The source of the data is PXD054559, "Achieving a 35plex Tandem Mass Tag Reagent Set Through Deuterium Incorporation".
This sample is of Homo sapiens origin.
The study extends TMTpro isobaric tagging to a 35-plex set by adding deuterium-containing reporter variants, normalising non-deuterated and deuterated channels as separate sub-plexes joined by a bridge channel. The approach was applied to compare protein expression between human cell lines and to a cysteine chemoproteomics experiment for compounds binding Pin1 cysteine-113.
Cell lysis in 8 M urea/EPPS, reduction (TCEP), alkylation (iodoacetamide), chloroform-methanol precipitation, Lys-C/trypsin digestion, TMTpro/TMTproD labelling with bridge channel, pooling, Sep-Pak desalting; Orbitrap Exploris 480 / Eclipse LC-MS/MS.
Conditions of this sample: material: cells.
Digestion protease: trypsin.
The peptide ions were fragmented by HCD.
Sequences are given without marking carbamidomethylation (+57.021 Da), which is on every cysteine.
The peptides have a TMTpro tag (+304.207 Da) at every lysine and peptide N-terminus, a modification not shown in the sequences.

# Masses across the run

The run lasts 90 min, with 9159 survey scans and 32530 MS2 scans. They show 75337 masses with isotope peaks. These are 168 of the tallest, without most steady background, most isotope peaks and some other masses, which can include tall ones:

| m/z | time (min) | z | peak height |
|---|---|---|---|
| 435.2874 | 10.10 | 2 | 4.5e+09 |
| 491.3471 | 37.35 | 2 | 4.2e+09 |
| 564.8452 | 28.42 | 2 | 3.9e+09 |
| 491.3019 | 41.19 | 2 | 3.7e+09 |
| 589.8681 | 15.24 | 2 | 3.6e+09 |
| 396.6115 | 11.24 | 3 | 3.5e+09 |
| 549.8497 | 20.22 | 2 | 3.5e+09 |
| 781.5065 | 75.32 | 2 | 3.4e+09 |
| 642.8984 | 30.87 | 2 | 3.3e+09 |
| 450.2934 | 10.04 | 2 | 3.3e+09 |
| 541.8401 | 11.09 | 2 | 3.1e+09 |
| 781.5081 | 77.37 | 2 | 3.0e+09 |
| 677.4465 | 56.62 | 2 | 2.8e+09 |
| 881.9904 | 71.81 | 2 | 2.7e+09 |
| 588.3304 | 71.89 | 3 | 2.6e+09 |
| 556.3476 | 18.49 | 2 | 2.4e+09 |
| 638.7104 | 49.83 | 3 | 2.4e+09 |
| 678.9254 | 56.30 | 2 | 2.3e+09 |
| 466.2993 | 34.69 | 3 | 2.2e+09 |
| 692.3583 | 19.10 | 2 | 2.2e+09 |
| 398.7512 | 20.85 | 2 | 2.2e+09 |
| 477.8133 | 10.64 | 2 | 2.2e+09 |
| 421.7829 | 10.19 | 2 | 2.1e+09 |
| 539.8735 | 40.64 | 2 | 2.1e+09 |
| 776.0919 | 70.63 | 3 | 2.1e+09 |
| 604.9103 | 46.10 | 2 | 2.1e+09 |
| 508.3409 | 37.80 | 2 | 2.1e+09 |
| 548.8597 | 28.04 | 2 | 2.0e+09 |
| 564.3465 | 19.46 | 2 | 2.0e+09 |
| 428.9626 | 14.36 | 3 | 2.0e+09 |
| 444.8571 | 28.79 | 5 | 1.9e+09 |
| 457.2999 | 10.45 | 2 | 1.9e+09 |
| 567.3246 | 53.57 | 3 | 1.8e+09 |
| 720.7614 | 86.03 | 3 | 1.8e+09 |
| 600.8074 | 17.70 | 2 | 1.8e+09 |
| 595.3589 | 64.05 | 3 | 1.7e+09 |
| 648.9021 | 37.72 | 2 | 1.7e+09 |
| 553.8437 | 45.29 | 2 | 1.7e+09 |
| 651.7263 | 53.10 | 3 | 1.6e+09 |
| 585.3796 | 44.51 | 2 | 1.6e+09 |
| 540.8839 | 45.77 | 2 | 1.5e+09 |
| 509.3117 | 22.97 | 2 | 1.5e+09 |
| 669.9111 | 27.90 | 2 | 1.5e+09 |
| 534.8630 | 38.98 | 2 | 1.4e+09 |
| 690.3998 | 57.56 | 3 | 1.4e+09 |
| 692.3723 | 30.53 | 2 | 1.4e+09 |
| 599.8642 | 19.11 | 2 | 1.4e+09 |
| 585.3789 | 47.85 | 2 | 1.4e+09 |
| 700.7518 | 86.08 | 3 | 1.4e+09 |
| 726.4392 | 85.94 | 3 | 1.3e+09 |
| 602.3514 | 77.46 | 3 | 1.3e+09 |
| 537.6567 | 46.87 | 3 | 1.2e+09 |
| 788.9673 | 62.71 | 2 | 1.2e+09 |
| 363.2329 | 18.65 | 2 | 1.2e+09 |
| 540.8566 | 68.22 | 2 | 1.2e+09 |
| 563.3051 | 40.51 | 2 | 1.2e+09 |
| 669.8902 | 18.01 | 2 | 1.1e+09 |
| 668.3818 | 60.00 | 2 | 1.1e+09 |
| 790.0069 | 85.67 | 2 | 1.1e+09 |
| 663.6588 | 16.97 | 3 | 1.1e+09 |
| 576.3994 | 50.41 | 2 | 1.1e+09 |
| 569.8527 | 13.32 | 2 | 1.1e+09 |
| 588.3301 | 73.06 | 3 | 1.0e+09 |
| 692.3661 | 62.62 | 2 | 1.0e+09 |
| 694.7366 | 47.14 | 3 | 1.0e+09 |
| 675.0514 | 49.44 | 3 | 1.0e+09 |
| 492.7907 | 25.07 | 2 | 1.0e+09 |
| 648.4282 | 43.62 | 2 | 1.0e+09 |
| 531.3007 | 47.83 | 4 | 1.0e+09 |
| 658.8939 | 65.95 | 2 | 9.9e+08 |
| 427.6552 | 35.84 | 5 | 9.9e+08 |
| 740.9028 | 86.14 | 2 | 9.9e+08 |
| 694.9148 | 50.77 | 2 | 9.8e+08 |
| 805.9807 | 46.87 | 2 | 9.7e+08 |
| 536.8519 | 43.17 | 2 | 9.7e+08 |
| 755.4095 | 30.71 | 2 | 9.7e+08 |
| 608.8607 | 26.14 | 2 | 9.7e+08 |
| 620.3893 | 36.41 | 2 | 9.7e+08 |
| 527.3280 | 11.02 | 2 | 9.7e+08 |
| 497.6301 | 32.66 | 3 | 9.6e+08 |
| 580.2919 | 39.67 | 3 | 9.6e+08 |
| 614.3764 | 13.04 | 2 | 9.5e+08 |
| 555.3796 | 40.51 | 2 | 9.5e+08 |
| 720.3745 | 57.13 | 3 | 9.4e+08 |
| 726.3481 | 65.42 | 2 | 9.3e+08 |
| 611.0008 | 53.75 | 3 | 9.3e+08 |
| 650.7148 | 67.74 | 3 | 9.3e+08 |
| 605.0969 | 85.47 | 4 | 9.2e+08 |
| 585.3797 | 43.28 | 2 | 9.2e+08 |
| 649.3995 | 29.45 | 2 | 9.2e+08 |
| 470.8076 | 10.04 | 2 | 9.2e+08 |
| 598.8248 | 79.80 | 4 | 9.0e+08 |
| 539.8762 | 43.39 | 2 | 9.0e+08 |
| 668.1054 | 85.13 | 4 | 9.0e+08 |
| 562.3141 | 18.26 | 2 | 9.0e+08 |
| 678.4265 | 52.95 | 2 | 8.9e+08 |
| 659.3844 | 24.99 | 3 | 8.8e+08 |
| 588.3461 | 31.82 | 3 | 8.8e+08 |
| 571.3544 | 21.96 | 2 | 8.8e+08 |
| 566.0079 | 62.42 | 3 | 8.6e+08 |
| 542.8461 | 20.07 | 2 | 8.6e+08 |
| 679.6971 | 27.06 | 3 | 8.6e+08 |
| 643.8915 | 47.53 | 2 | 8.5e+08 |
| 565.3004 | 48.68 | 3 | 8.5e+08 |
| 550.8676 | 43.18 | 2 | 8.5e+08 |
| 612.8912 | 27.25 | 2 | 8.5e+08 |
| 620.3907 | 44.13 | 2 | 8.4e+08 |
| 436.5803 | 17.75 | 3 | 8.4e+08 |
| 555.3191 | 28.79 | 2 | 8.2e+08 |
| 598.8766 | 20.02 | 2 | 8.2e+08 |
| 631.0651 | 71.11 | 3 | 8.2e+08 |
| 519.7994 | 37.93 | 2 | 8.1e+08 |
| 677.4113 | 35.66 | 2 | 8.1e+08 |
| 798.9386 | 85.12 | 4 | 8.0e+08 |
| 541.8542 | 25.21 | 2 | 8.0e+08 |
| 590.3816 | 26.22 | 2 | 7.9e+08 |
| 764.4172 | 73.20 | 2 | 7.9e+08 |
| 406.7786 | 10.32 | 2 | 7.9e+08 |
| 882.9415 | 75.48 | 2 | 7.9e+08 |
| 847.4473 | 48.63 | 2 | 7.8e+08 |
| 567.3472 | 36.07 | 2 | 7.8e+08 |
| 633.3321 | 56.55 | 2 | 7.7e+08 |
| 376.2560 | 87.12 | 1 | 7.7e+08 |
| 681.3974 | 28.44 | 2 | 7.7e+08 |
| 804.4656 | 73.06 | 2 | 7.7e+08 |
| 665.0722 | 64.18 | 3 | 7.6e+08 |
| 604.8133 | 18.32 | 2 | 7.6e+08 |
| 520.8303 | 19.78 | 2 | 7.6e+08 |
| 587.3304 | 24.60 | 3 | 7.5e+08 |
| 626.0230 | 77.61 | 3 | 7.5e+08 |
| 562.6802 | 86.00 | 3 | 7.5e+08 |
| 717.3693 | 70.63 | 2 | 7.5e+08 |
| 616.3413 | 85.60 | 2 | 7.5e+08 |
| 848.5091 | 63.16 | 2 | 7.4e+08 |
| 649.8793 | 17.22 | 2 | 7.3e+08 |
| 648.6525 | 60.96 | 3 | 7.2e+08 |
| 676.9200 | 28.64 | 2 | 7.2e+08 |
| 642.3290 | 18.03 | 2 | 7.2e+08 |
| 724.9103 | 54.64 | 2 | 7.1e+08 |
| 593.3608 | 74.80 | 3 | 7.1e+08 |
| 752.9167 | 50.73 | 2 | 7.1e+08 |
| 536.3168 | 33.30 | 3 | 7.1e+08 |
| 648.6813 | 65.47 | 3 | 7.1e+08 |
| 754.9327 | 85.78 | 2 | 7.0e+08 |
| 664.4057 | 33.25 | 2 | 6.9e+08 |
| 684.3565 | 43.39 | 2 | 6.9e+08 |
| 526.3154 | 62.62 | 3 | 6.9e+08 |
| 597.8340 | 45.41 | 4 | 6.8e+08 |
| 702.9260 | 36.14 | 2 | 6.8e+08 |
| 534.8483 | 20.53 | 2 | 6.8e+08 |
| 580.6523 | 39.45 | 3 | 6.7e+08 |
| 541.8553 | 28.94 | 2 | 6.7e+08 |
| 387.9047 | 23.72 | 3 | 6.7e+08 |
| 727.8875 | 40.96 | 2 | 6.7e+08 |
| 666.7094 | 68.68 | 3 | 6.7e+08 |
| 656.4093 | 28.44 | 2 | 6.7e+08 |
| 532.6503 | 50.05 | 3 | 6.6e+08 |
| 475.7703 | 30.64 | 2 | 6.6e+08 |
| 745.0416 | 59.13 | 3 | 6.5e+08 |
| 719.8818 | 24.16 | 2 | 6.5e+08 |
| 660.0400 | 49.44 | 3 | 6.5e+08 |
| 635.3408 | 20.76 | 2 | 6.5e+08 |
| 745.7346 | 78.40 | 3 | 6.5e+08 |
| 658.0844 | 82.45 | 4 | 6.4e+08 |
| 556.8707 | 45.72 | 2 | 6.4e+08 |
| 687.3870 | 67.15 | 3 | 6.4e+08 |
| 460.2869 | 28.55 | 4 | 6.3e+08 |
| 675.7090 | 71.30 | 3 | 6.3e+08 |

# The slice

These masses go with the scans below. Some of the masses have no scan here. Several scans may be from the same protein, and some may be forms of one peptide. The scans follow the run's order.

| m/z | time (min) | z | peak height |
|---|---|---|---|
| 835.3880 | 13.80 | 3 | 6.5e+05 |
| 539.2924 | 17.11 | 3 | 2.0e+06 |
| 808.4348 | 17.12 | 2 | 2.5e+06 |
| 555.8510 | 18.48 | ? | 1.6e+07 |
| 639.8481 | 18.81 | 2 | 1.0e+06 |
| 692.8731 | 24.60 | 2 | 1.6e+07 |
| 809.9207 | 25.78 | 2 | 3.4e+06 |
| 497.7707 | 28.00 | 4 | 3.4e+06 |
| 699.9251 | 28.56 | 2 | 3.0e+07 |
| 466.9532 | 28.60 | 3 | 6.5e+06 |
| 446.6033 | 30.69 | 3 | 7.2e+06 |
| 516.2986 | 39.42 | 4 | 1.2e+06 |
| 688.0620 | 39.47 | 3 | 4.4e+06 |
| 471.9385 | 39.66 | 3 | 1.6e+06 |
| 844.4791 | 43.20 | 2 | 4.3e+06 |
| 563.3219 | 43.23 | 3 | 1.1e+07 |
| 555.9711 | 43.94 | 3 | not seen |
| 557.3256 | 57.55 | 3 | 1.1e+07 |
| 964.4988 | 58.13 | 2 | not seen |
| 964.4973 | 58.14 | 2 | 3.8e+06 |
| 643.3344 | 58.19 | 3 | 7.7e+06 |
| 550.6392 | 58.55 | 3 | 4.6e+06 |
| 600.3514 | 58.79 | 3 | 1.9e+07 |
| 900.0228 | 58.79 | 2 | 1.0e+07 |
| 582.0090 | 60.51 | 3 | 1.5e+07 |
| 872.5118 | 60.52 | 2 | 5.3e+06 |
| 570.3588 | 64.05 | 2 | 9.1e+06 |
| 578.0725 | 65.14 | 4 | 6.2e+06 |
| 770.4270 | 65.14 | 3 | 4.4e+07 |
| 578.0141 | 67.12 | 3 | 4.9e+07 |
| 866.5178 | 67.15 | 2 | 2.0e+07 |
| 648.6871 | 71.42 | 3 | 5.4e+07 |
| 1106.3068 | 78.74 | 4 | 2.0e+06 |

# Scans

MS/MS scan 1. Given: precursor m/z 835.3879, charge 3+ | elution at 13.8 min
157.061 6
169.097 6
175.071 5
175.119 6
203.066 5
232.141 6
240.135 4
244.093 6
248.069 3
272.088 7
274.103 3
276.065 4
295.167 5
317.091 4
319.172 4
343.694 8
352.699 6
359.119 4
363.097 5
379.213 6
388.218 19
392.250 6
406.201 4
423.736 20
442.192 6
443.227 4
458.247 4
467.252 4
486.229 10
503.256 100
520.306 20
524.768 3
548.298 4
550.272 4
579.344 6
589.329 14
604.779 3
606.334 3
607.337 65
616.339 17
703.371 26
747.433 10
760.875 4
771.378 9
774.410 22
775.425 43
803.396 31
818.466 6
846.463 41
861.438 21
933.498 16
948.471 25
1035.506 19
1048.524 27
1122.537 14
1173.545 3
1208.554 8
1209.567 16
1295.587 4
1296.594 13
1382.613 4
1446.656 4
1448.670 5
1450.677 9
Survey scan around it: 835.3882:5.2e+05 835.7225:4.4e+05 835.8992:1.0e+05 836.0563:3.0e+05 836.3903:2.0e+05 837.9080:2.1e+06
Rank 1: SQSPAASDCSSSSSSASLPSSGR
ID confidence: 0.99
Protein: BAG family molecular chaperone regulator 3 (BAG3, O95817)
Peak annotations: 175.119 y1, 232.141 y2, 319.172 y3, 406.201 y4, 503.256 y5, 616.339 y6, 703.371 y7, 774.410 y8, 861.438 y9, 948.471 y10, 1035.506 y11, 1122.537 y12, 1209.567 y13, 1296.594 y14, 392.250 b1, 520.306 b2, 607.337 b3, 775.425 b5, 846.463 b6, 933.498 b7, 1048.524 b8, 1208.554 b9, 1295.587 b10, 1382.613 b11, 486.229 y5-NH3, 589.329 b3-H2O, 579.344 a3, 747.433 a5, 818.466 a6, 157.061 internal SS-H2O, 169.097 internal PA, 175.071 internal SS, 203.066 internal SD, 240.135 internal PAA, 248.069 internal CS, 274.103 internal ASD, 276.065 internal DC, 363.097 internal SDC, 442.192 internal PAASD

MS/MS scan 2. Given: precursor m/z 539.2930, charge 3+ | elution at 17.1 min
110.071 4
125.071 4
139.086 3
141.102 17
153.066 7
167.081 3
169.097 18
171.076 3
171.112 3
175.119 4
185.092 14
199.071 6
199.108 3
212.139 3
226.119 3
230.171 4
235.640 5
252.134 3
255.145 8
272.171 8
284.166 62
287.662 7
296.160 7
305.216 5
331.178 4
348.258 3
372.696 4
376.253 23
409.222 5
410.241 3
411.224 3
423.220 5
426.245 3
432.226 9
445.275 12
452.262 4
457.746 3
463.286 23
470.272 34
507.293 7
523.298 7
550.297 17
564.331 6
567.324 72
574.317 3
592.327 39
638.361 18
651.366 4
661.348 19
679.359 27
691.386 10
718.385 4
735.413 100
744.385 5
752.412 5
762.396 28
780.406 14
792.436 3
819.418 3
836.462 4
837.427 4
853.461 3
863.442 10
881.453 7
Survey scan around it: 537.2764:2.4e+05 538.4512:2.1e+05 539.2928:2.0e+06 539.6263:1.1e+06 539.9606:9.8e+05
Rank 1: ASESTTPAPPTPR
ID confidence: 0.99
Protein: MICAL-like protein 1 (MICALL1, Q8N3F8)
Peak annotations: 175.119 y1, 272.171 y2, 470.272 y4, 235.640 y4(2+), 567.324 y5, 284.166 y5(2+), 638.361 y6, 735.413 y7, 836.462 y8, 376.253 b1, 463.286 b2, 592.327 b3, 679.359 b4, 780.406 b5, 881.453 b6, 255.145 y2-NH3, 452.262 y4-H2O, 550.297 y5-NH3, 718.385 y7-NH3, 445.275 b2-H2O, 574.317 b3-H2O, 661.348 b4-H2O, 762.396 b5-H2O, 863.442 b6-H2O, 348.258 a1, 564.331 a3, 651.366 a4, 752.412 a5, 853.461 a6, 141.102 internal PA-CO, 169.097 internal PA, 171.112 internal TP-CO, 199.108 internal TP, 296.160 internal PPT, 305.216 tag ion

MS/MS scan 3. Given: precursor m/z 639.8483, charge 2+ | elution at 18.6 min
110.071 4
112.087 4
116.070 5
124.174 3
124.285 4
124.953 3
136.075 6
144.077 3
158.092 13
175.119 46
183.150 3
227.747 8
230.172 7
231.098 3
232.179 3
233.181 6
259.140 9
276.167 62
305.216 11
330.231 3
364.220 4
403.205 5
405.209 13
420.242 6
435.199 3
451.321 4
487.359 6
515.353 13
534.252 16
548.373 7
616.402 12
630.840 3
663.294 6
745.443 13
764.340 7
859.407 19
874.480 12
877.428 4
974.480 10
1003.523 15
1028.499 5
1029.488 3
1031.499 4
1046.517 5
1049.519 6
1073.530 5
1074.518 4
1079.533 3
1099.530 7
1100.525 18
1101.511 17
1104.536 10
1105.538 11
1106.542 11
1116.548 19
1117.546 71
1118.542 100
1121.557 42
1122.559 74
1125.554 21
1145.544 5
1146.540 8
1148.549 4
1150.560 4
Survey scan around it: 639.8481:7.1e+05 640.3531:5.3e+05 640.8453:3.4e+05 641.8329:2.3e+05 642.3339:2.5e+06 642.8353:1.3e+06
Rank 1: PLTEEETR
ID confidence: 0.99
Protein: 60S ribosome subunit biogenesis protein NIP7 homolog (NIP7, Q9Y221)
Peak annotations: 175.119 y1, 276.167 y2, 405.209 y3, 534.252 y4, 663.294 y5, 764.340 y6, 877.428 y7, 515.353 b2, 616.402 b3, 745.443 b4, 874.480 b5, 1003.523 b6, 158.092 y1-NH3, 259.140 y2-NH3, 859.407 y7-H2O, 487.359 a2, 630.840 precursor-H2O(2+), 112.087 R-NH3 immonium, 305.216 tag ion

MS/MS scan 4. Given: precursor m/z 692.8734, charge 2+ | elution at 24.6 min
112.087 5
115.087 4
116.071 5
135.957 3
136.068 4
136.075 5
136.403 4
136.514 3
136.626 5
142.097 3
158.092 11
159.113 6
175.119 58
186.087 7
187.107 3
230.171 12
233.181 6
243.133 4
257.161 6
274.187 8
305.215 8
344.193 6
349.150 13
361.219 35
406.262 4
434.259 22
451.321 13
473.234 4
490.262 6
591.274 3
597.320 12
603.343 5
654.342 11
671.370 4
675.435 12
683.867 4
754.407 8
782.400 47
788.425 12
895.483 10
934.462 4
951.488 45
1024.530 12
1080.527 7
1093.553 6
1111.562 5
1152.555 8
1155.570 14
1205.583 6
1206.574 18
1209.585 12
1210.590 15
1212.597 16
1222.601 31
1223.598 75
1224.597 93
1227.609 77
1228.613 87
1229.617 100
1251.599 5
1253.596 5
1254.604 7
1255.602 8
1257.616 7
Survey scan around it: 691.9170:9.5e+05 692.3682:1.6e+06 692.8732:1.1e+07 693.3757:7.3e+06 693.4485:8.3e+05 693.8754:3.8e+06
Rank 1: EYGQIESVR
ID confidence: 0.99
Protein: RNA-binding protein 34 (RBM34, P42696)
Peak annotations: 175.119 y1, 274.187 y2, 361.219 y3, 490.262 y4, 603.343 y5, 788.425 y7, 951.488 y8, 434.259 b1, 597.320 b2, 654.342 b3, 782.400 b4, 895.483 b5, 1024.530 b6, 1111.562 b7, 158.092 y1-NH3, 257.161 y2-NH3, 344.193 y3-NH3, 473.234 y4-NH3, 934.462 y8-NH3, 1093.553 b7-H2O, 406.262 a1, 754.407 a4, 683.867 precursor-H2O(2+), 349.150 internal YGQ, 112.087 R-NH3 immonium, 136.075 Y immonium, 305.215 tag ion

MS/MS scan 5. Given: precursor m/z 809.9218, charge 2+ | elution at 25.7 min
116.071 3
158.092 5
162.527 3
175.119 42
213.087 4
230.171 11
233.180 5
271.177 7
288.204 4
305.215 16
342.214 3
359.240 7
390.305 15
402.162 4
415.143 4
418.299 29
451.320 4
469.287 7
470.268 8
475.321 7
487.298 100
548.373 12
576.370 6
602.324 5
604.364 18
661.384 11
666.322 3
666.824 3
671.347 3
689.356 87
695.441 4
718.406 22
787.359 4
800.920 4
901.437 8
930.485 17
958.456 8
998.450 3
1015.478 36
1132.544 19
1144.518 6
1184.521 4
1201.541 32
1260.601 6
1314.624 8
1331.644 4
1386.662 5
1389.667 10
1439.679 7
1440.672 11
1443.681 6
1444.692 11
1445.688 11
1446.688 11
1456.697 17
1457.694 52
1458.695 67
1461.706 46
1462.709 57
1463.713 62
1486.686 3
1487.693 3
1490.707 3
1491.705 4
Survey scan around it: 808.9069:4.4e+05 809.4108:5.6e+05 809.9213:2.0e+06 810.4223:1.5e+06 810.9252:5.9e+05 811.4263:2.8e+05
Rank 1: LGEGGPDSDQAIR
ID confidence: 0.99
Protein: Protein FAM234A (FAM234A, Q9H0X4)
Peak annotations: 175.119 y1, 288.204 y2, 359.240 y3, 487.298 y4, 602.324 y5, 689.356 y6, 901.437 y8, 958.456 y9, 1015.478 y10, 1144.518 y11, 1201.541 y12, 418.299 b1, 475.321 b2, 604.364 b3, 661.384 b4, 718.406 b5, 930.485 b7, 1132.544 b9, 1260.601 b10, 1331.644 b11, 158.092 y1-NH3, 271.177 y2-NH3, 342.214 y3-NH3, 469.287 y4-H2O, 470.268 y4-NH3, 671.347 y6-H2O, 787.359 y7-NH3, 998.450 y10-NH3, 1184.521 y12-NH3, 1314.624 b11-NH3, 390.305 a1, 576.370 a3, 800.920 precursor-H2O(2+), 213.087 internal PD, 402.162 internal SDQA, 415.143 internal PDSD, 305.215 tag ion

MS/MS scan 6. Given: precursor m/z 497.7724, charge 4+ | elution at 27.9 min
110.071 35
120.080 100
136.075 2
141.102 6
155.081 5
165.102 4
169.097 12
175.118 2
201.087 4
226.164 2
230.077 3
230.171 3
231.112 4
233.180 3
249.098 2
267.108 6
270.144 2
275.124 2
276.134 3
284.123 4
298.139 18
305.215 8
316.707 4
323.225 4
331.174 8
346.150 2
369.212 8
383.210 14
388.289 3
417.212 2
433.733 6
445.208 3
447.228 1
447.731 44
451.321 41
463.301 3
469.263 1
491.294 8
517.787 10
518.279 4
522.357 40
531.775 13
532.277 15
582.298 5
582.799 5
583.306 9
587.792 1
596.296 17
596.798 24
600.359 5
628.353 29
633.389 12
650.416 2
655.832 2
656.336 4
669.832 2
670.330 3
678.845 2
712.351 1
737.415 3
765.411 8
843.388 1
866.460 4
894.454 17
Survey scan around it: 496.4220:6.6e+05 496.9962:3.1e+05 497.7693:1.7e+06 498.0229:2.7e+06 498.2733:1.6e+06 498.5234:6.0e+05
Rank 1: WHHEPAEFQAK
ID confidence: 0.99
Protein: Beta-hexosaminidase subunit beta (HEXB, P07686)
Peak annotations: 451.321 y1, 226.164 y1(2+), 522.357 y2, 650.416 y3, 491.294 b1, 628.353 b2, 765.411 b3, 383.210 b3(2+), 894.454 b4, 447.731 b4(2+), 331.174 b5(3+), 531.775 b6(2+), 596.296 b7(2+), 669.832 b8(2+), 633.389 y3-NH3, 463.301 a1, 600.359 a2, 737.415 a3, 866.460 a4, 141.102 internal PA-CO, 169.097 internal PA, 201.087 internal AE, 249.098 internal HE-H2O, 267.108 internal HE, 275.124 internal HH, 276.134 internal FQ, 298.139 internal EPA, 445.208 internal PAEF, 110.071 H immonium, 120.080 F immonium, 305.215 tag ion, 532.277 b6(2+) 13C, 596.798 b7(2+) 13C

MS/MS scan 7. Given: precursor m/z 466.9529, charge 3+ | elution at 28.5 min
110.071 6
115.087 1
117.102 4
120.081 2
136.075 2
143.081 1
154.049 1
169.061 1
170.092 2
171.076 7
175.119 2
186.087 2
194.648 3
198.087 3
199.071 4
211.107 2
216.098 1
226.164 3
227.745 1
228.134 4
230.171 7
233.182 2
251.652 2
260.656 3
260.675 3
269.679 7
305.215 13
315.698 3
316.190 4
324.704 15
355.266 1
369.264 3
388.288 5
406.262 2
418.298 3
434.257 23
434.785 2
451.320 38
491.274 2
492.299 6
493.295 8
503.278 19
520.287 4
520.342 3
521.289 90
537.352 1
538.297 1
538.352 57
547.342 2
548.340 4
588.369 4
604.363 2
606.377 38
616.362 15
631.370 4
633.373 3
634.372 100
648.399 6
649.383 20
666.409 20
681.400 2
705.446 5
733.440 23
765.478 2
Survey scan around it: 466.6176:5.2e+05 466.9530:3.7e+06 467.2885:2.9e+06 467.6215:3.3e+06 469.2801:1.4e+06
Rank 1: ESLVQSK
ID confidence: 0.98
Protein: Protein FAM210B, mitochondrial (FAM210B, Q96KR6)
Peak annotations: 451.320 y1, 226.164 y1(2+), 538.352 y2, 269.679 y2(2+), 666.409 y3, 765.478 y4, 434.257 b1, 521.289 b2, 634.372 b3, 733.440 b4, 520.342 y2-H2O, 260.675 y2-H2O(2+), 648.399 y3-H2O, 649.383 y3-NH3, 324.704 y3-H2O(2+), 503.278 b2-H2O, 616.362 b3-H2O, 406.262 a1, 493.295 a2, 606.377 a3, 705.446 a4, 198.087 internal QS-H2O, 216.098 internal QS, 228.134 internal VQ, 305.215 tag ion

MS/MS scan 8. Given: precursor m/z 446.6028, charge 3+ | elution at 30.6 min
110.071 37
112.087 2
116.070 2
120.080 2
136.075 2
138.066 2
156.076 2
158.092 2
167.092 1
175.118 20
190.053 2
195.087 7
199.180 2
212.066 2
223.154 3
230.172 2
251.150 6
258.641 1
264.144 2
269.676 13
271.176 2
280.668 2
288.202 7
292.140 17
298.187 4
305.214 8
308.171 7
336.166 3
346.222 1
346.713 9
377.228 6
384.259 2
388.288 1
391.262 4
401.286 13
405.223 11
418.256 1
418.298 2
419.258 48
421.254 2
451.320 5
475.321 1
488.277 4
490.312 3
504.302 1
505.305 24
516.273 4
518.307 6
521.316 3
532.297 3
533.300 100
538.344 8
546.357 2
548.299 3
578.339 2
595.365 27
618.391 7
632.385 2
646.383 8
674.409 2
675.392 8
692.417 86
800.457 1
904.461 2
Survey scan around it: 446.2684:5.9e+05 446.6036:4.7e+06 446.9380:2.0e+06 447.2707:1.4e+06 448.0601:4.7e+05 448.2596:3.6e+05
Rank 1: NNLPGHLLR
ID confidence: 0.99
Protein: Nuclear pore complex protein Nup107 (NUP107, P57740)
Peak annotations: 175.118 y1, 288.202 y2, 401.286 y3, 538.344 y4, 269.676 y4(2+), 595.365 y5, 298.187 y5(2+), 692.417 y6, 346.713 y6(2+), 419.258 b1, 533.300 b2, 646.383 b3, 800.457 b5, 158.092 y1-NH3, 271.176 y2-NH3, 384.259 y3-NH3, 521.316 y4-NH3, 578.339 y5-NH3, 675.392 y6-NH3, 516.273 b2-NH3, 391.262 a1, 505.305 a2, 618.391 a3, 167.092 internal GH-CO, 195.087 internal GH, 223.154 internal HL-CO, 251.150 internal HL, 292.140 internal PGH, 308.171 internal GHL, 405.223 internal LPGH, 421.254 internal GHLL, 518.307 internal PGHLL, 110.071 H immonium, 112.087 R-NH3 immonium, 305.214 tag ion

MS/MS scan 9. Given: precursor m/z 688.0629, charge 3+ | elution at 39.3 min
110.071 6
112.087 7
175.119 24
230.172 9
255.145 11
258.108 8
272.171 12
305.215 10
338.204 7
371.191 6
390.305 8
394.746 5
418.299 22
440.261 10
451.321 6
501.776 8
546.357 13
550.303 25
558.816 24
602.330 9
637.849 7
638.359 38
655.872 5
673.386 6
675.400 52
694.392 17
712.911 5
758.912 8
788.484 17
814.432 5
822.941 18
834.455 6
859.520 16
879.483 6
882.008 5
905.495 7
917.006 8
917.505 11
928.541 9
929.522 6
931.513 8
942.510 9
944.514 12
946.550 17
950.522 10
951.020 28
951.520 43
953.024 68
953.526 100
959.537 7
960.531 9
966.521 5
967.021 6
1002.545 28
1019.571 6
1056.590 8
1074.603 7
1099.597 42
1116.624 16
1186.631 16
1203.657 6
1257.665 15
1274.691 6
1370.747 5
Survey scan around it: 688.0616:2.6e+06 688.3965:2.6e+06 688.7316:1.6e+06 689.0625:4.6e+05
Rank 1: LQELASPPAGRPTPAPR
ID confidence: 0.99
Protein: MICAL-like protein 1 (MICALL1, Q8N3F8)
Peak annotations: 175.119 y1, 272.171 y2, 440.261 y4, 638.359 y6, 1019.571 y10, 1116.624 y11, 558.816 y11(2+), 1203.657 y12, 602.330 y12(2+), 1274.691 y13, 637.849 y13(2+), 694.392 y14(2+), 758.912 y15(2+), 822.941 y16(2+), 418.299 b1, 546.357 b2, 675.400 b3, 788.484 b4, 859.520 b5, 946.550 b6, 712.911 b11(2+), 255.145 y2-NH3, 834.455 y8-NH3, 905.495 y9-NH3, 1002.545 y10-NH3, 501.776 y10-NH3(2+), 1099.597 y11-NH3, 550.303 y11-NH3(2+), 1186.631 y12-NH3, 1257.665 y13-NH3, 1370.747 y14-NH3, 814.432 y16-NH3(2+), 928.541 b6-H2O, 929.522 b6-NH3, 390.305 a1, 258.108 internal QE, 371.191 internal QEL, 112.087 R-NH3 immonium, 305.215 tag ion

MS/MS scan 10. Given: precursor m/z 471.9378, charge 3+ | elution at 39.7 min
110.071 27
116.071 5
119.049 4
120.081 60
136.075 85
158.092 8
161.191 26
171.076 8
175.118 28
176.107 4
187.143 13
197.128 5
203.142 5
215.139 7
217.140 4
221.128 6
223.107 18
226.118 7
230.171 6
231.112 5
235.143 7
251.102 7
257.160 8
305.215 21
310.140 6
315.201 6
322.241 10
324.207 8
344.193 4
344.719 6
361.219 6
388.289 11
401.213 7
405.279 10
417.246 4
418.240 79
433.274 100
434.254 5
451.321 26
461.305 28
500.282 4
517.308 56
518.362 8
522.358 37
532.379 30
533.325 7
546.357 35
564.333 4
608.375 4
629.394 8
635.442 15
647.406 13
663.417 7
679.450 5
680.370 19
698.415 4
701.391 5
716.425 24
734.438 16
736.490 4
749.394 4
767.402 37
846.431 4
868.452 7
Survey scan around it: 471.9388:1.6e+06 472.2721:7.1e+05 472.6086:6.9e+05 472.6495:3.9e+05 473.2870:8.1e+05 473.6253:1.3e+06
Rank 1: QLTSYVGSVR
ID confidence: 0.99
Protein: Nuclear pore complex protein Nup107 (NUP107, P57740)
Peak annotations: 175.118 y1, 361.219 y3, 418.240 y4, 517.308 y5, 680.370 y6, 767.402 y7, 868.452 y8, 433.274 b1, 546.357 b2, 647.406 b3, 734.438 b4, 158.092 y1-NH3, 257.160 y2-NH3, 344.193 y3-NH3, 401.213 y4-NH3, 500.282 y5-NH3, 749.394 y7-H2O, 629.394 b3-H2O, 716.425 b4-H2O, 405.279 a1, 518.362 a2, 187.143 internal LT-CO, 197.128 internal LT-H2O, 215.139 internal LT, 223.107 internal SY-CO, 251.102 internal SY, 136.075 Y immonium, 305.215 tag ion

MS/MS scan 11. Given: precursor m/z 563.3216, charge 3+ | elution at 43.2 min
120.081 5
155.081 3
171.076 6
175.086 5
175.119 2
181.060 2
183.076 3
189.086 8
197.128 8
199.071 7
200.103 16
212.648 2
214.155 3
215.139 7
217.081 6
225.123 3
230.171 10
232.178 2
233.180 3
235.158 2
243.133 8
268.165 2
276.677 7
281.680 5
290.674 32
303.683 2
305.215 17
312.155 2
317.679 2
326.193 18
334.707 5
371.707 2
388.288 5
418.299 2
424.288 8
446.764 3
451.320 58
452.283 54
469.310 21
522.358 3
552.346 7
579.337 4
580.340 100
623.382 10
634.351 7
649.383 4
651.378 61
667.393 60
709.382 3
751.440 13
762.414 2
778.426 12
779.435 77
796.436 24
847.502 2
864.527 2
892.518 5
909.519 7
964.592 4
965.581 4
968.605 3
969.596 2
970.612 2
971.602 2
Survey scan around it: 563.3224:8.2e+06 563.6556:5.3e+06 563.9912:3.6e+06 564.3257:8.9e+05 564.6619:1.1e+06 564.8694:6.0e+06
Rank 1: FQAQLESEK
ID confidence: 0.99
Protein: TATA element modulatory factor (TMF1, P82094)
Peak annotations: 451.320 y1, 667.393 y3, 796.436 y4, 909.519 y5, 452.283 b1, 580.340 b2, 651.378 b3, 779.435 b4, 892.518 b5, 281.680 y2-H2O(2+), 649.383 y3-H2O, 778.426 y4-H2O, 634.351 b3-NH3, 762.414 b4-NH3, 424.288 a1, 552.346 a2, 623.382 a3, 751.440 a4, 864.527 a5, 189.086 internal ES-CO, 199.071 internal ES-H2O, 200.103 internal QA, 215.139 internal LE-CO, 217.081 internal ES, 225.123 internal LE-H2O, 243.133 internal LE, 120.081 F immonium, 305.215 tag ion

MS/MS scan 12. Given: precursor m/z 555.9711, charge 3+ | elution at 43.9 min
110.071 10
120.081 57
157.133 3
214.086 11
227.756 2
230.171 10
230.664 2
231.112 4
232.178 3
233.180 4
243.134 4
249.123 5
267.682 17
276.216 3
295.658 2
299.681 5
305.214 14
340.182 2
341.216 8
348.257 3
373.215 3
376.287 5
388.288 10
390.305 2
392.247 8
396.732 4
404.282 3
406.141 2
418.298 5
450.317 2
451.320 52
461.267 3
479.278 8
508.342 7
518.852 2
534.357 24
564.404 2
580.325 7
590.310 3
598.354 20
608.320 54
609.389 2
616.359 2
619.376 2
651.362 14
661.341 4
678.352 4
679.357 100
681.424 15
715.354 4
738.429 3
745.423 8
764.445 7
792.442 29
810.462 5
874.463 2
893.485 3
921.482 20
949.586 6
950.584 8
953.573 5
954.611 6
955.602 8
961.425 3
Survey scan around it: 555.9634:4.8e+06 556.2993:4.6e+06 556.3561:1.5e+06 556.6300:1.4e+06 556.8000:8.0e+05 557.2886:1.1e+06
Rank 1: SSEALEFM[Oxidation]K
ID confidence: 0.99
Protein: BSD domain-containing protein 1 (BSDC1, Q9NW68)
Peak annotations: 451.320 y1, 598.354 y2, 299.681 y2(2+), 745.423 y3, 373.215 y3(2+), 874.463 y4, 392.247 b1, 479.278 b2, 608.320 b3, 679.357 b4, 792.442 b5, 921.482 b6, 534.357 y2-CH4SO, 267.682 y2-CH4SO(2+), 681.424 y3-CH4SO, 341.216 y3-CH4SO(2+), 810.462 y4-CH4SO, 461.267 b2-H2O, 590.310 b3-H2O, 661.341 b4-H2O, 580.325 a3, 651.362 a4, 764.445 a5, 893.485 a6, 243.134 internal LE, 120.081 F immonium, 305.214 tag ion

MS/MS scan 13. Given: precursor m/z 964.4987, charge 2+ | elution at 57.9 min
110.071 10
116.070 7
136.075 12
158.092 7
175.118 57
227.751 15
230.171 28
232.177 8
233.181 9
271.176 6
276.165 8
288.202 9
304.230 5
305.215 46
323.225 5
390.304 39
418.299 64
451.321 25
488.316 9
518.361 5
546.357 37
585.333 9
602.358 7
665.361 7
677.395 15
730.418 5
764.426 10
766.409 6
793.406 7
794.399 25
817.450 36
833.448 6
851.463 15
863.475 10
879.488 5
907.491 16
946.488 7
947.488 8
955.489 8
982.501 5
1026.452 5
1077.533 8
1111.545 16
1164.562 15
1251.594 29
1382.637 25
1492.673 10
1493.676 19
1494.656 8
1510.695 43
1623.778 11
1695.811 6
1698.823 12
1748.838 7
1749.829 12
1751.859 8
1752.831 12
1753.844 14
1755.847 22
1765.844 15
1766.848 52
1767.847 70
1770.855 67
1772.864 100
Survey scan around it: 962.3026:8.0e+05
Rank 1: IQMSSMESQNSLLR
ID confidence: 0.99
Protein: TATA element modulatory factor (TMF1, P82094)
Peak annotations: 175.118 y1, 288.202 y2, 488.316 y4, 602.358 y5, 730.418 y6, 817.450 y7, 946.488 y8, 1077.533 y9, 1164.562 y10, 1251.594 y11, 1382.637 y12, 1510.695 y13, 418.299 b1, 546.357 b2, 677.395 b3, 764.426 b4, 851.463 b5, 982.501 b6, 1111.545 b7, 158.092 y1-NH3, 271.176 y2-NH3, 585.333 y5-NH3, 1492.673 y13-H2O, 1493.676 y13-NH3, 833.448 b5-H2O, 1623.778 b12-NH3, 390.304 a1, 518.361 a2, 955.489 precursor-H2O(2+), 305.215 tag ion, 947.488 y8 13C

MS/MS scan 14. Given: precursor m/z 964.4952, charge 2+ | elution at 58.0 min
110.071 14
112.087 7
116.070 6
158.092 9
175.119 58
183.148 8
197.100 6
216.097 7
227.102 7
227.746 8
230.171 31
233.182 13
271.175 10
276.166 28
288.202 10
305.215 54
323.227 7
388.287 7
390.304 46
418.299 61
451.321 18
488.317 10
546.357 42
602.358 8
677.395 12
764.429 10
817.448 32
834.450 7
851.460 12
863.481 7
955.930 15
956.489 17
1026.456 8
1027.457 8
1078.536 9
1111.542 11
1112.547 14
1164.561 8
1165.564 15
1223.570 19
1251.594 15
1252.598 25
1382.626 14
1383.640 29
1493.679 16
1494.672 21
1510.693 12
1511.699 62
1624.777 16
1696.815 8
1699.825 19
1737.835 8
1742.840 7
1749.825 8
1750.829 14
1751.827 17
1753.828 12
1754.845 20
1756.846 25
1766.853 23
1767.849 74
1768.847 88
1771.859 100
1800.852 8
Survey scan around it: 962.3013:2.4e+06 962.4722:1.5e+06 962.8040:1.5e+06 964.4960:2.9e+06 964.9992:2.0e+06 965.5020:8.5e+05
The same precursor as scan 13 and at about the same time. Recurring here: scan 13's y2, y4, y5, y7, y10, y11, y12 and y13.
Rank 1: IQMSSMESQNSLLR
ID confidence: 0.99
Protein: TATA element modulatory factor (TMF1, P82094)
Peak annotations: 175.119 y1, 288.202 y2, 488.317 y4, 602.358 y5, 817.448 y7, 1164.561 y10, 1251.594 y11, 1382.626 y12, 1510.693 y13, 418.299 b1, 546.357 b2, 677.395 b3, 764.429 b4, 851.460 b5, 1111.542 b7, 158.092 y1-NH3, 271.175 y2-NH3, 1493.679 y13-NH3, 390.304 a1, 112.087 R-NH3 immonium, 305.215 tag ion, 1112.547 b7 13C, 1494.672 y13-NH3 13C

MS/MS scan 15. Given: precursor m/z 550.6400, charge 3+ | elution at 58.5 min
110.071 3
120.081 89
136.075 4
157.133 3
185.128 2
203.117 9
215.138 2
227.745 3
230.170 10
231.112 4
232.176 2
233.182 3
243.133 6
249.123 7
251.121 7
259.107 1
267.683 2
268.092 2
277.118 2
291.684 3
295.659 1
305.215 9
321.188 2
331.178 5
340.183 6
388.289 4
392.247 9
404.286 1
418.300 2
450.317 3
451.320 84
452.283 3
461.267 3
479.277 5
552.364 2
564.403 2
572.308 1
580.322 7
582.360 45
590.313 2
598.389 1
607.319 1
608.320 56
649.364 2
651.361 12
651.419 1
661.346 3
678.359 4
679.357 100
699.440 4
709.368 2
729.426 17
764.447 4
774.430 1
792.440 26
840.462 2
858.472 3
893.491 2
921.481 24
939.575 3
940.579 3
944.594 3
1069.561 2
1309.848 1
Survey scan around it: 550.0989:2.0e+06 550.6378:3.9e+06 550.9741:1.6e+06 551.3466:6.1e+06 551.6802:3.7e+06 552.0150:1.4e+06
Relative to scan 12, this peptide measures about 15.99 Da lighter. Shared peaks include scan 12's b1, b2, b3, b4, b5, b6 and y1. Moved by the same mass, divided by the ion's charge: that scan's y2 to 582.360, y2(2+) to 291.684, y3 to 729.426, y4 to 858.472.
Rank 1: SSEALEFMK
ID confidence: 0.99
Protein: BSD domain-containing protein 1 (BSDC1, Q9NW68)
Peak annotations: 451.320 y1, 582.360 y2, 291.684 y2(2+), 729.426 y3, 858.472 y4, 392.247 b1, 479.277 b2, 608.320 b3, 679.357 b4, 792.440 b5, 921.481 b6, 840.462 y4-H2O, 461.267 b2-H2O, 590.313 b3-H2O, 661.346 b4-H2O, 774.430 b5-H2O, 580.322 a3, 651.361 a4, 764.447 a5, 893.491 a6, 157.133 internal AL-CO, 185.128 internal AL, 215.138 internal LE-CO, 243.133 internal LE, 249.123 internal EF-CO, 259.107 internal EF-H2O, 277.118 internal EF, 120.081 F immonium, 305.215 tag ion

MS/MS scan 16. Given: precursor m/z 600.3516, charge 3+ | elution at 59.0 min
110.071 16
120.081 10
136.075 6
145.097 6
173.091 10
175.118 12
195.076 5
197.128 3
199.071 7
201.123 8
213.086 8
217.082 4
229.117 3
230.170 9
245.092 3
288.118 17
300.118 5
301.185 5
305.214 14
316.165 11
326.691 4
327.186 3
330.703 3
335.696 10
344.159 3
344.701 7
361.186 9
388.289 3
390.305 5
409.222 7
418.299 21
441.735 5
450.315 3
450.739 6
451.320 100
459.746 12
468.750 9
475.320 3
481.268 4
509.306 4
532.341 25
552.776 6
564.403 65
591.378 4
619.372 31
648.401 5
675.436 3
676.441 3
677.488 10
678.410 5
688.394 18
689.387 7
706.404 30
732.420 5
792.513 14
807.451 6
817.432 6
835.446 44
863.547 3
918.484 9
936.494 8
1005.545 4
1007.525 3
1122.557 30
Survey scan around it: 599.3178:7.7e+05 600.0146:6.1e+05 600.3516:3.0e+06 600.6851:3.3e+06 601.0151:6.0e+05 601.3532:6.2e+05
Rank 1: LNSSETADLLK
ID confidence: 0.99
Protein: TATA element modulatory factor (TMF1, P82094)
Peak annotations: 451.320 y1, 564.403 y2, 677.488 y3, 792.513 y4, 863.547 y5, 418.299 b1, 532.341 b2, 619.372 b3, 706.404 b4, 835.446 b5, 936.494 b6, 1007.525 b7, 1122.557 b8, 688.394 b4-H2O, 817.432 b5-H2O, 918.484 b6-H2O, 390.305 a1, 591.378 a3, 678.410 a4, 807.451 a5, 145.097 internal TA-CO, 173.091 internal TA, 199.071 internal SE-H2O, 201.123 internal DL-CO, 217.082 internal SE, 229.117 internal DL, 288.118 internal TAD, 305.214 tag ion

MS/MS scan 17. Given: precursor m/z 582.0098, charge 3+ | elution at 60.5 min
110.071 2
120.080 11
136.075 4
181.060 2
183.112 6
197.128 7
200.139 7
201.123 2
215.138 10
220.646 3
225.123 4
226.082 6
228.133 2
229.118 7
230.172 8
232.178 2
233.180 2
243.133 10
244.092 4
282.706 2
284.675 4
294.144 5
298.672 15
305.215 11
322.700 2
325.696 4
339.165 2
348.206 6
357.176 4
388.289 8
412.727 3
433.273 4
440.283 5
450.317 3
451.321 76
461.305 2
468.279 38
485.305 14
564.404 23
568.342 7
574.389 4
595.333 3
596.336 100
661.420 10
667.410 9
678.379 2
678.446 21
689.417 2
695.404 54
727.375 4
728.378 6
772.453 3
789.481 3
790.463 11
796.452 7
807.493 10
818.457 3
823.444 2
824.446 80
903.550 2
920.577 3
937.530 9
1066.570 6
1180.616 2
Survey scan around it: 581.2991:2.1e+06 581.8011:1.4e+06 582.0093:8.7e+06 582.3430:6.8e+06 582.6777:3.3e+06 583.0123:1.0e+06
Rank 1: YQVELENLK
ID confidence: 0.99
Protein: TATA element modulatory factor (TMF1, P82094)
Peak annotations: 451.321 y1, 564.404 y2, 282.706 y2(2+), 678.446 y3, 807.493 y4, 920.577 y5, 468.279 b1, 596.336 b2, 695.404 b3, 824.446 b4, 937.530 b5, 1066.570 b6, 1180.616 b7, 661.420 y3-NH3, 789.481 y4-H2O, 790.463 y4-NH3, 903.550 y5-NH3, 678.379 b3-NH3, 440.283 a1, 568.342 a2, 667.410 a3, 796.452 a4, 200.139 internal QV-CO, 201.123 internal VE-CO, 215.138 internal EL-CO, 225.123 internal EL-H2O, 226.082 internal EN-H2O, 228.133 internal QV, 229.118 internal VE, 243.133 internal EL, 244.092 internal EN, 339.165 internal QVE-H2O, 357.176 internal QVE, 136.075 Y immonium, 305.215 tag ion

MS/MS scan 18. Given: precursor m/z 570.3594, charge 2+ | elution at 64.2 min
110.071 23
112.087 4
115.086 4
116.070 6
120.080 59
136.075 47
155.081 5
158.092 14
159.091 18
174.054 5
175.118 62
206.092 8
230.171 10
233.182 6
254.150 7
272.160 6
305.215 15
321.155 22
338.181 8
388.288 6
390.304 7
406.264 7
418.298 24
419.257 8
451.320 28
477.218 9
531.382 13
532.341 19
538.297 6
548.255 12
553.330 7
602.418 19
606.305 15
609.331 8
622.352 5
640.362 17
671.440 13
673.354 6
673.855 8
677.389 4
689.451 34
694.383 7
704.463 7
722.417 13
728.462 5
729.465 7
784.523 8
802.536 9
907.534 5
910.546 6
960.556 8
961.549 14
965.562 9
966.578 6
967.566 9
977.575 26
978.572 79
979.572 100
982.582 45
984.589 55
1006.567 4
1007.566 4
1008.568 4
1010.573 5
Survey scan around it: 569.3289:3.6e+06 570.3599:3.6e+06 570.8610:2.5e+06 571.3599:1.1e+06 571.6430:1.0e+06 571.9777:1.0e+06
Rank 1: LLASLYR
ID confidence: 0.98
Protein: Nuclear pore complex protein Nup107 (NUP107, P57740)
Peak annotations: 175.118 y1, 338.181 y2, 538.297 y4, 609.331 y5, 722.417 y6, 418.298 b1, 531.382 b2, 602.418 b3, 689.451 b4, 802.536 b5, 158.092 y1-NH3, 321.155 y2-NH3, 671.440 b4-H2O, 784.523 b5-H2O, 390.304 a1, 254.150 internal LAS-H2O, 272.160 internal LAS, 112.087 R-NH3 immonium, 136.075 Y immonium, 305.215 tag ion

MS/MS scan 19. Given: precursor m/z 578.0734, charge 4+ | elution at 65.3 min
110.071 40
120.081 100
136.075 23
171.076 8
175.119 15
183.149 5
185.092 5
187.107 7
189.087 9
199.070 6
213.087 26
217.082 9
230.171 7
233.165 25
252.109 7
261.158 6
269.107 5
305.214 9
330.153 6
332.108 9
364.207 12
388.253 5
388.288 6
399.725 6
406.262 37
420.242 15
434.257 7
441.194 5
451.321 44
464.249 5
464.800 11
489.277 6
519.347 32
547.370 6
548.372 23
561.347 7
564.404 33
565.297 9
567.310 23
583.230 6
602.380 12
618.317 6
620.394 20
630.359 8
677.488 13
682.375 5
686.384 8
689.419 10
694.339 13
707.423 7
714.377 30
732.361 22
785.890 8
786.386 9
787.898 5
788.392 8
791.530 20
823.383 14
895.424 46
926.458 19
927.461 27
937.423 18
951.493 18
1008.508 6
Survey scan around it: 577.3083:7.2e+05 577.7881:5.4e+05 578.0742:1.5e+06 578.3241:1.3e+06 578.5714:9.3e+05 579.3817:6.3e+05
Rank 1: TITSEDVAEMHNILK
ID confidence: 0.99
Protein: Phosphatidylinositol 5-phosphate 4-kinase type-2 alpha (PIP4K2A, P48426)
Peak annotations: 451.321 y1, 564.404 y2, 677.488 y3, 791.530 y4, 464.800 y5(2+), 630.359 y8(2+), 406.262 b1, 519.347 b2, 620.394 b3, 707.423 b4, 951.493 b6, 602.380 b3-H2O, 689.419 b4-H2O, 332.108 internal SED, 110.071 H immonium, 305.214 tag ion

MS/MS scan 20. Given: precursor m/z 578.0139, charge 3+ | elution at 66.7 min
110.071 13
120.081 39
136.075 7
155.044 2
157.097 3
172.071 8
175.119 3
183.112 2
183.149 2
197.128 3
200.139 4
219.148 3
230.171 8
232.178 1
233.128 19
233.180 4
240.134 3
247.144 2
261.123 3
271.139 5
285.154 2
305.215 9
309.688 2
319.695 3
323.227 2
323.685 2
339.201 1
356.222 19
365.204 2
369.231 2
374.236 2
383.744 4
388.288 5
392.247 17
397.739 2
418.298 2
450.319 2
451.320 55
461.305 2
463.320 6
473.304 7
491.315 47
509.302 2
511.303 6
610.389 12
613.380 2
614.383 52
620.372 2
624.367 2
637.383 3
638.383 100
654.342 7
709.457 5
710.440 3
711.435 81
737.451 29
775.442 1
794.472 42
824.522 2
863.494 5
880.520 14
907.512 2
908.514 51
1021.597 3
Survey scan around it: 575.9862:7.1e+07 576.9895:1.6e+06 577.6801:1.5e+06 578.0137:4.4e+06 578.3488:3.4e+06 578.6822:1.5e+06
Rank 1: SVFVGNLPYK
ID confidence: 0.99
Protein: RNA-binding protein 34 (RBM34, P42696)
Peak annotations: 451.320 y1, 614.383 y2, 711.435 y3, 356.222 y3(2+), 824.522 y4, 392.247 b1, 491.315 b2, 638.383 b3, 737.451 b4, 794.472 b5, 908.514 b6, 1021.597 b7, 473.304 b2-H2O, 620.372 b3-H2O, 463.320 a2, 610.389 a3, 709.457 a4, 880.520 a6, 157.097 internal VG, 172.071 internal GN, 219.148 internal VF-CO, 233.128 internal PY-CO, 247.144 internal VF, 261.123 internal PY, 271.139 internal VGN, 285.154 internal GNL, 120.081 F immonium, 136.075 Y immonium, 305.215 tag ion

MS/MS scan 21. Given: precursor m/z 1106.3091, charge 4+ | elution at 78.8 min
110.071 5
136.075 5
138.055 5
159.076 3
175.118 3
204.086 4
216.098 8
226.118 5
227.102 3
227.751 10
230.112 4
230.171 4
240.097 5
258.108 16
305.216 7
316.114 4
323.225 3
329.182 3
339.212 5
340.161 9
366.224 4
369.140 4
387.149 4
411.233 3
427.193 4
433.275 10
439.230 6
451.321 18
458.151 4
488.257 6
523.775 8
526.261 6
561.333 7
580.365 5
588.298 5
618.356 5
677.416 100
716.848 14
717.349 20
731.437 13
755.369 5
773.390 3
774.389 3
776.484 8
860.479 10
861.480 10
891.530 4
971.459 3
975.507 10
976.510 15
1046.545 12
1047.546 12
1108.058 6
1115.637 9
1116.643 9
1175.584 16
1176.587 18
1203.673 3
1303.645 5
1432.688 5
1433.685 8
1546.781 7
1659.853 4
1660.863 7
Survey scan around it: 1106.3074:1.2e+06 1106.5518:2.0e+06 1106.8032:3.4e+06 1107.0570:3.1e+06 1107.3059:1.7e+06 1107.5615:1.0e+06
Rank 1: QQGLEDAEQELLSDDASSVSQIQSQTQSPQNVPEK
ID confidence: 0.90
Protein: Gamma-adducin (ADD3, Q9UEY8)
Peak annotations: 451.321 y1, 580.365 y2, 677.416 y3, 339.212 y3(2+), 776.484 y4, 1115.637 y7, 433.275 b1, 561.333 b2, 618.356 b3, 731.437 b4, 860.479 b5, 975.507 b6, 1046.545 b7, 1175.584 b8, 1303.645 b9, 1432.688 b10, 159.076 internal AS, 216.098 internal SQ, 226.118 internal PQ, 227.102 internal PE, 230.112 internal QT, 240.097 internal EQ-H2O, 258.108 internal EQ, 316.114 internal EDA, 329.182 internal SQI, 340.161 internal PQN, 369.140 internal EQE-H2O, 387.149 internal EQE, 427.193 internal SPQN, 439.230 internal PQNV, 305.216 tag ion, 861.480 b5 13C, 1047.546 b7 13C, 1116.643 y7 13C, 1176.587 b8 13C, 1433.685 b10 13C

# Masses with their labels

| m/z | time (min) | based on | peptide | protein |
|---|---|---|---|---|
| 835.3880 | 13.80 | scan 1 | SQSPAASDCSSSSSSASLPSSGR | BAG3 |
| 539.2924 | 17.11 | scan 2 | ASESTTPAPPTPR | MICALL1 |
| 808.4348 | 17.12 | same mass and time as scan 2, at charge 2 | ASESTTPAPPTPR | MICALL1 |
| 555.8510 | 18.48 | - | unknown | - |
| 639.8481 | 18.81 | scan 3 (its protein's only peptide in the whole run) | PLTEEETR | NIP7 (rests on one peptide) |
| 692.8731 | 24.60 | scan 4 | EYGQIESVR | RBM34 |
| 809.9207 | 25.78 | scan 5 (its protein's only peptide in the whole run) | LGEGGPDSDQAIR | FAM234A (rests on one peptide) |
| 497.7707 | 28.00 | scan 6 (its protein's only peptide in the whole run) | WHHEPAEFQAK | HEXB (rests on one peptide) |
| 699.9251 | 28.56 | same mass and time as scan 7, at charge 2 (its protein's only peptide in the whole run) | ESLVQSK | FAM210B (rests on one peptide) |
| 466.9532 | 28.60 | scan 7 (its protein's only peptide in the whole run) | ESLVQSK | FAM210B (rests on one peptide) |
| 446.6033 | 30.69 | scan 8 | NNLPGHLLR | NUP107 |
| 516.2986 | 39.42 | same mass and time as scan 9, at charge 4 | LQELASPPAGRPTPAPR | MICALL1 |
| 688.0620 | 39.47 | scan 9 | LQELASPPAGRPTPAPR | MICALL1 |
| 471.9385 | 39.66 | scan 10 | QLTSYVGSVR | NUP107 |
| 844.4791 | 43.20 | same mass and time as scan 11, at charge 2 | FQAQLESEK | TMF1 |
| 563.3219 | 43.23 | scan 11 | FQAQLESEK | TMF1 |
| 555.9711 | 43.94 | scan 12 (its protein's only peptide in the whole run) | SSEALEFM[Oxidation]K | BSDC1 (rests on one peptide) |
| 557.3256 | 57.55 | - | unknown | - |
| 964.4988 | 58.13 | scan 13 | IQMSSMESQNSLLR | TMF1 |
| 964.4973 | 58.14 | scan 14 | IQMSSMESQNSLLR | TMF1 |
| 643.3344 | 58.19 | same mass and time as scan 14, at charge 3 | IQMSSMESQNSLLR | TMF1 |
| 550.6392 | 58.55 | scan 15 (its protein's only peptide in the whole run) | SSEALEFMK | BSDC1 (rests on one peptide) |
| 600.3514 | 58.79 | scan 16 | LNSSETADLLK | TMF1 |
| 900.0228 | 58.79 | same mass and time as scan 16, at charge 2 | LNSSETADLLK | TMF1 |
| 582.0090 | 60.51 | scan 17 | YQVELENLK | TMF1 |
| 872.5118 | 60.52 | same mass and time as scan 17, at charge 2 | YQVELENLK | TMF1 |
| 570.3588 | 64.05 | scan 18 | LLASLYR | NUP107 |
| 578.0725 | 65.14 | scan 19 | TITSEDVAEMHNILK | PIP4K2A |
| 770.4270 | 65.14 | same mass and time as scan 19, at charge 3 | TITSEDVAEMHNILK | PIP4K2A |
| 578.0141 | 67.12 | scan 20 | SVFVGNLPYK | RBM34 |
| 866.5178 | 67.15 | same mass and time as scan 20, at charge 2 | SVFVGNLPYK | RBM34 |
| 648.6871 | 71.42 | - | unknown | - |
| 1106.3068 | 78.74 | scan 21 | QQGLEDAEQELLSDDASSVSQIQSQTQSPQNVPEK | ADD3 |

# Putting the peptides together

- Scans 2 and 9: 2 peptides of MICAL-like protein 1 (MICALL1, Q8N3F8). These scans cover residues 290-306 and 308-320 of its 863 residues.
- Scans 4 and 20: 2 peptides of RNA-binding protein 34 (RBM34, P42696). These scans cover residues 207-215 and 288-297 of its 430 residues.
- Scans 8, 10 and 18: 3 peptides of Nuclear pore complex protein Nup107 (NUP107, P57740). These scans cover residues 221-227, 308-317 and 540-548 of its 925 residues.
- Scans 11, 13, 14, 16 and 17: 4 peptides of TATA element modulatory factor (TMF1, P82094). These scans cover residues 539-549, 826-839, 845-853 and 866-874 of its 1093 residues.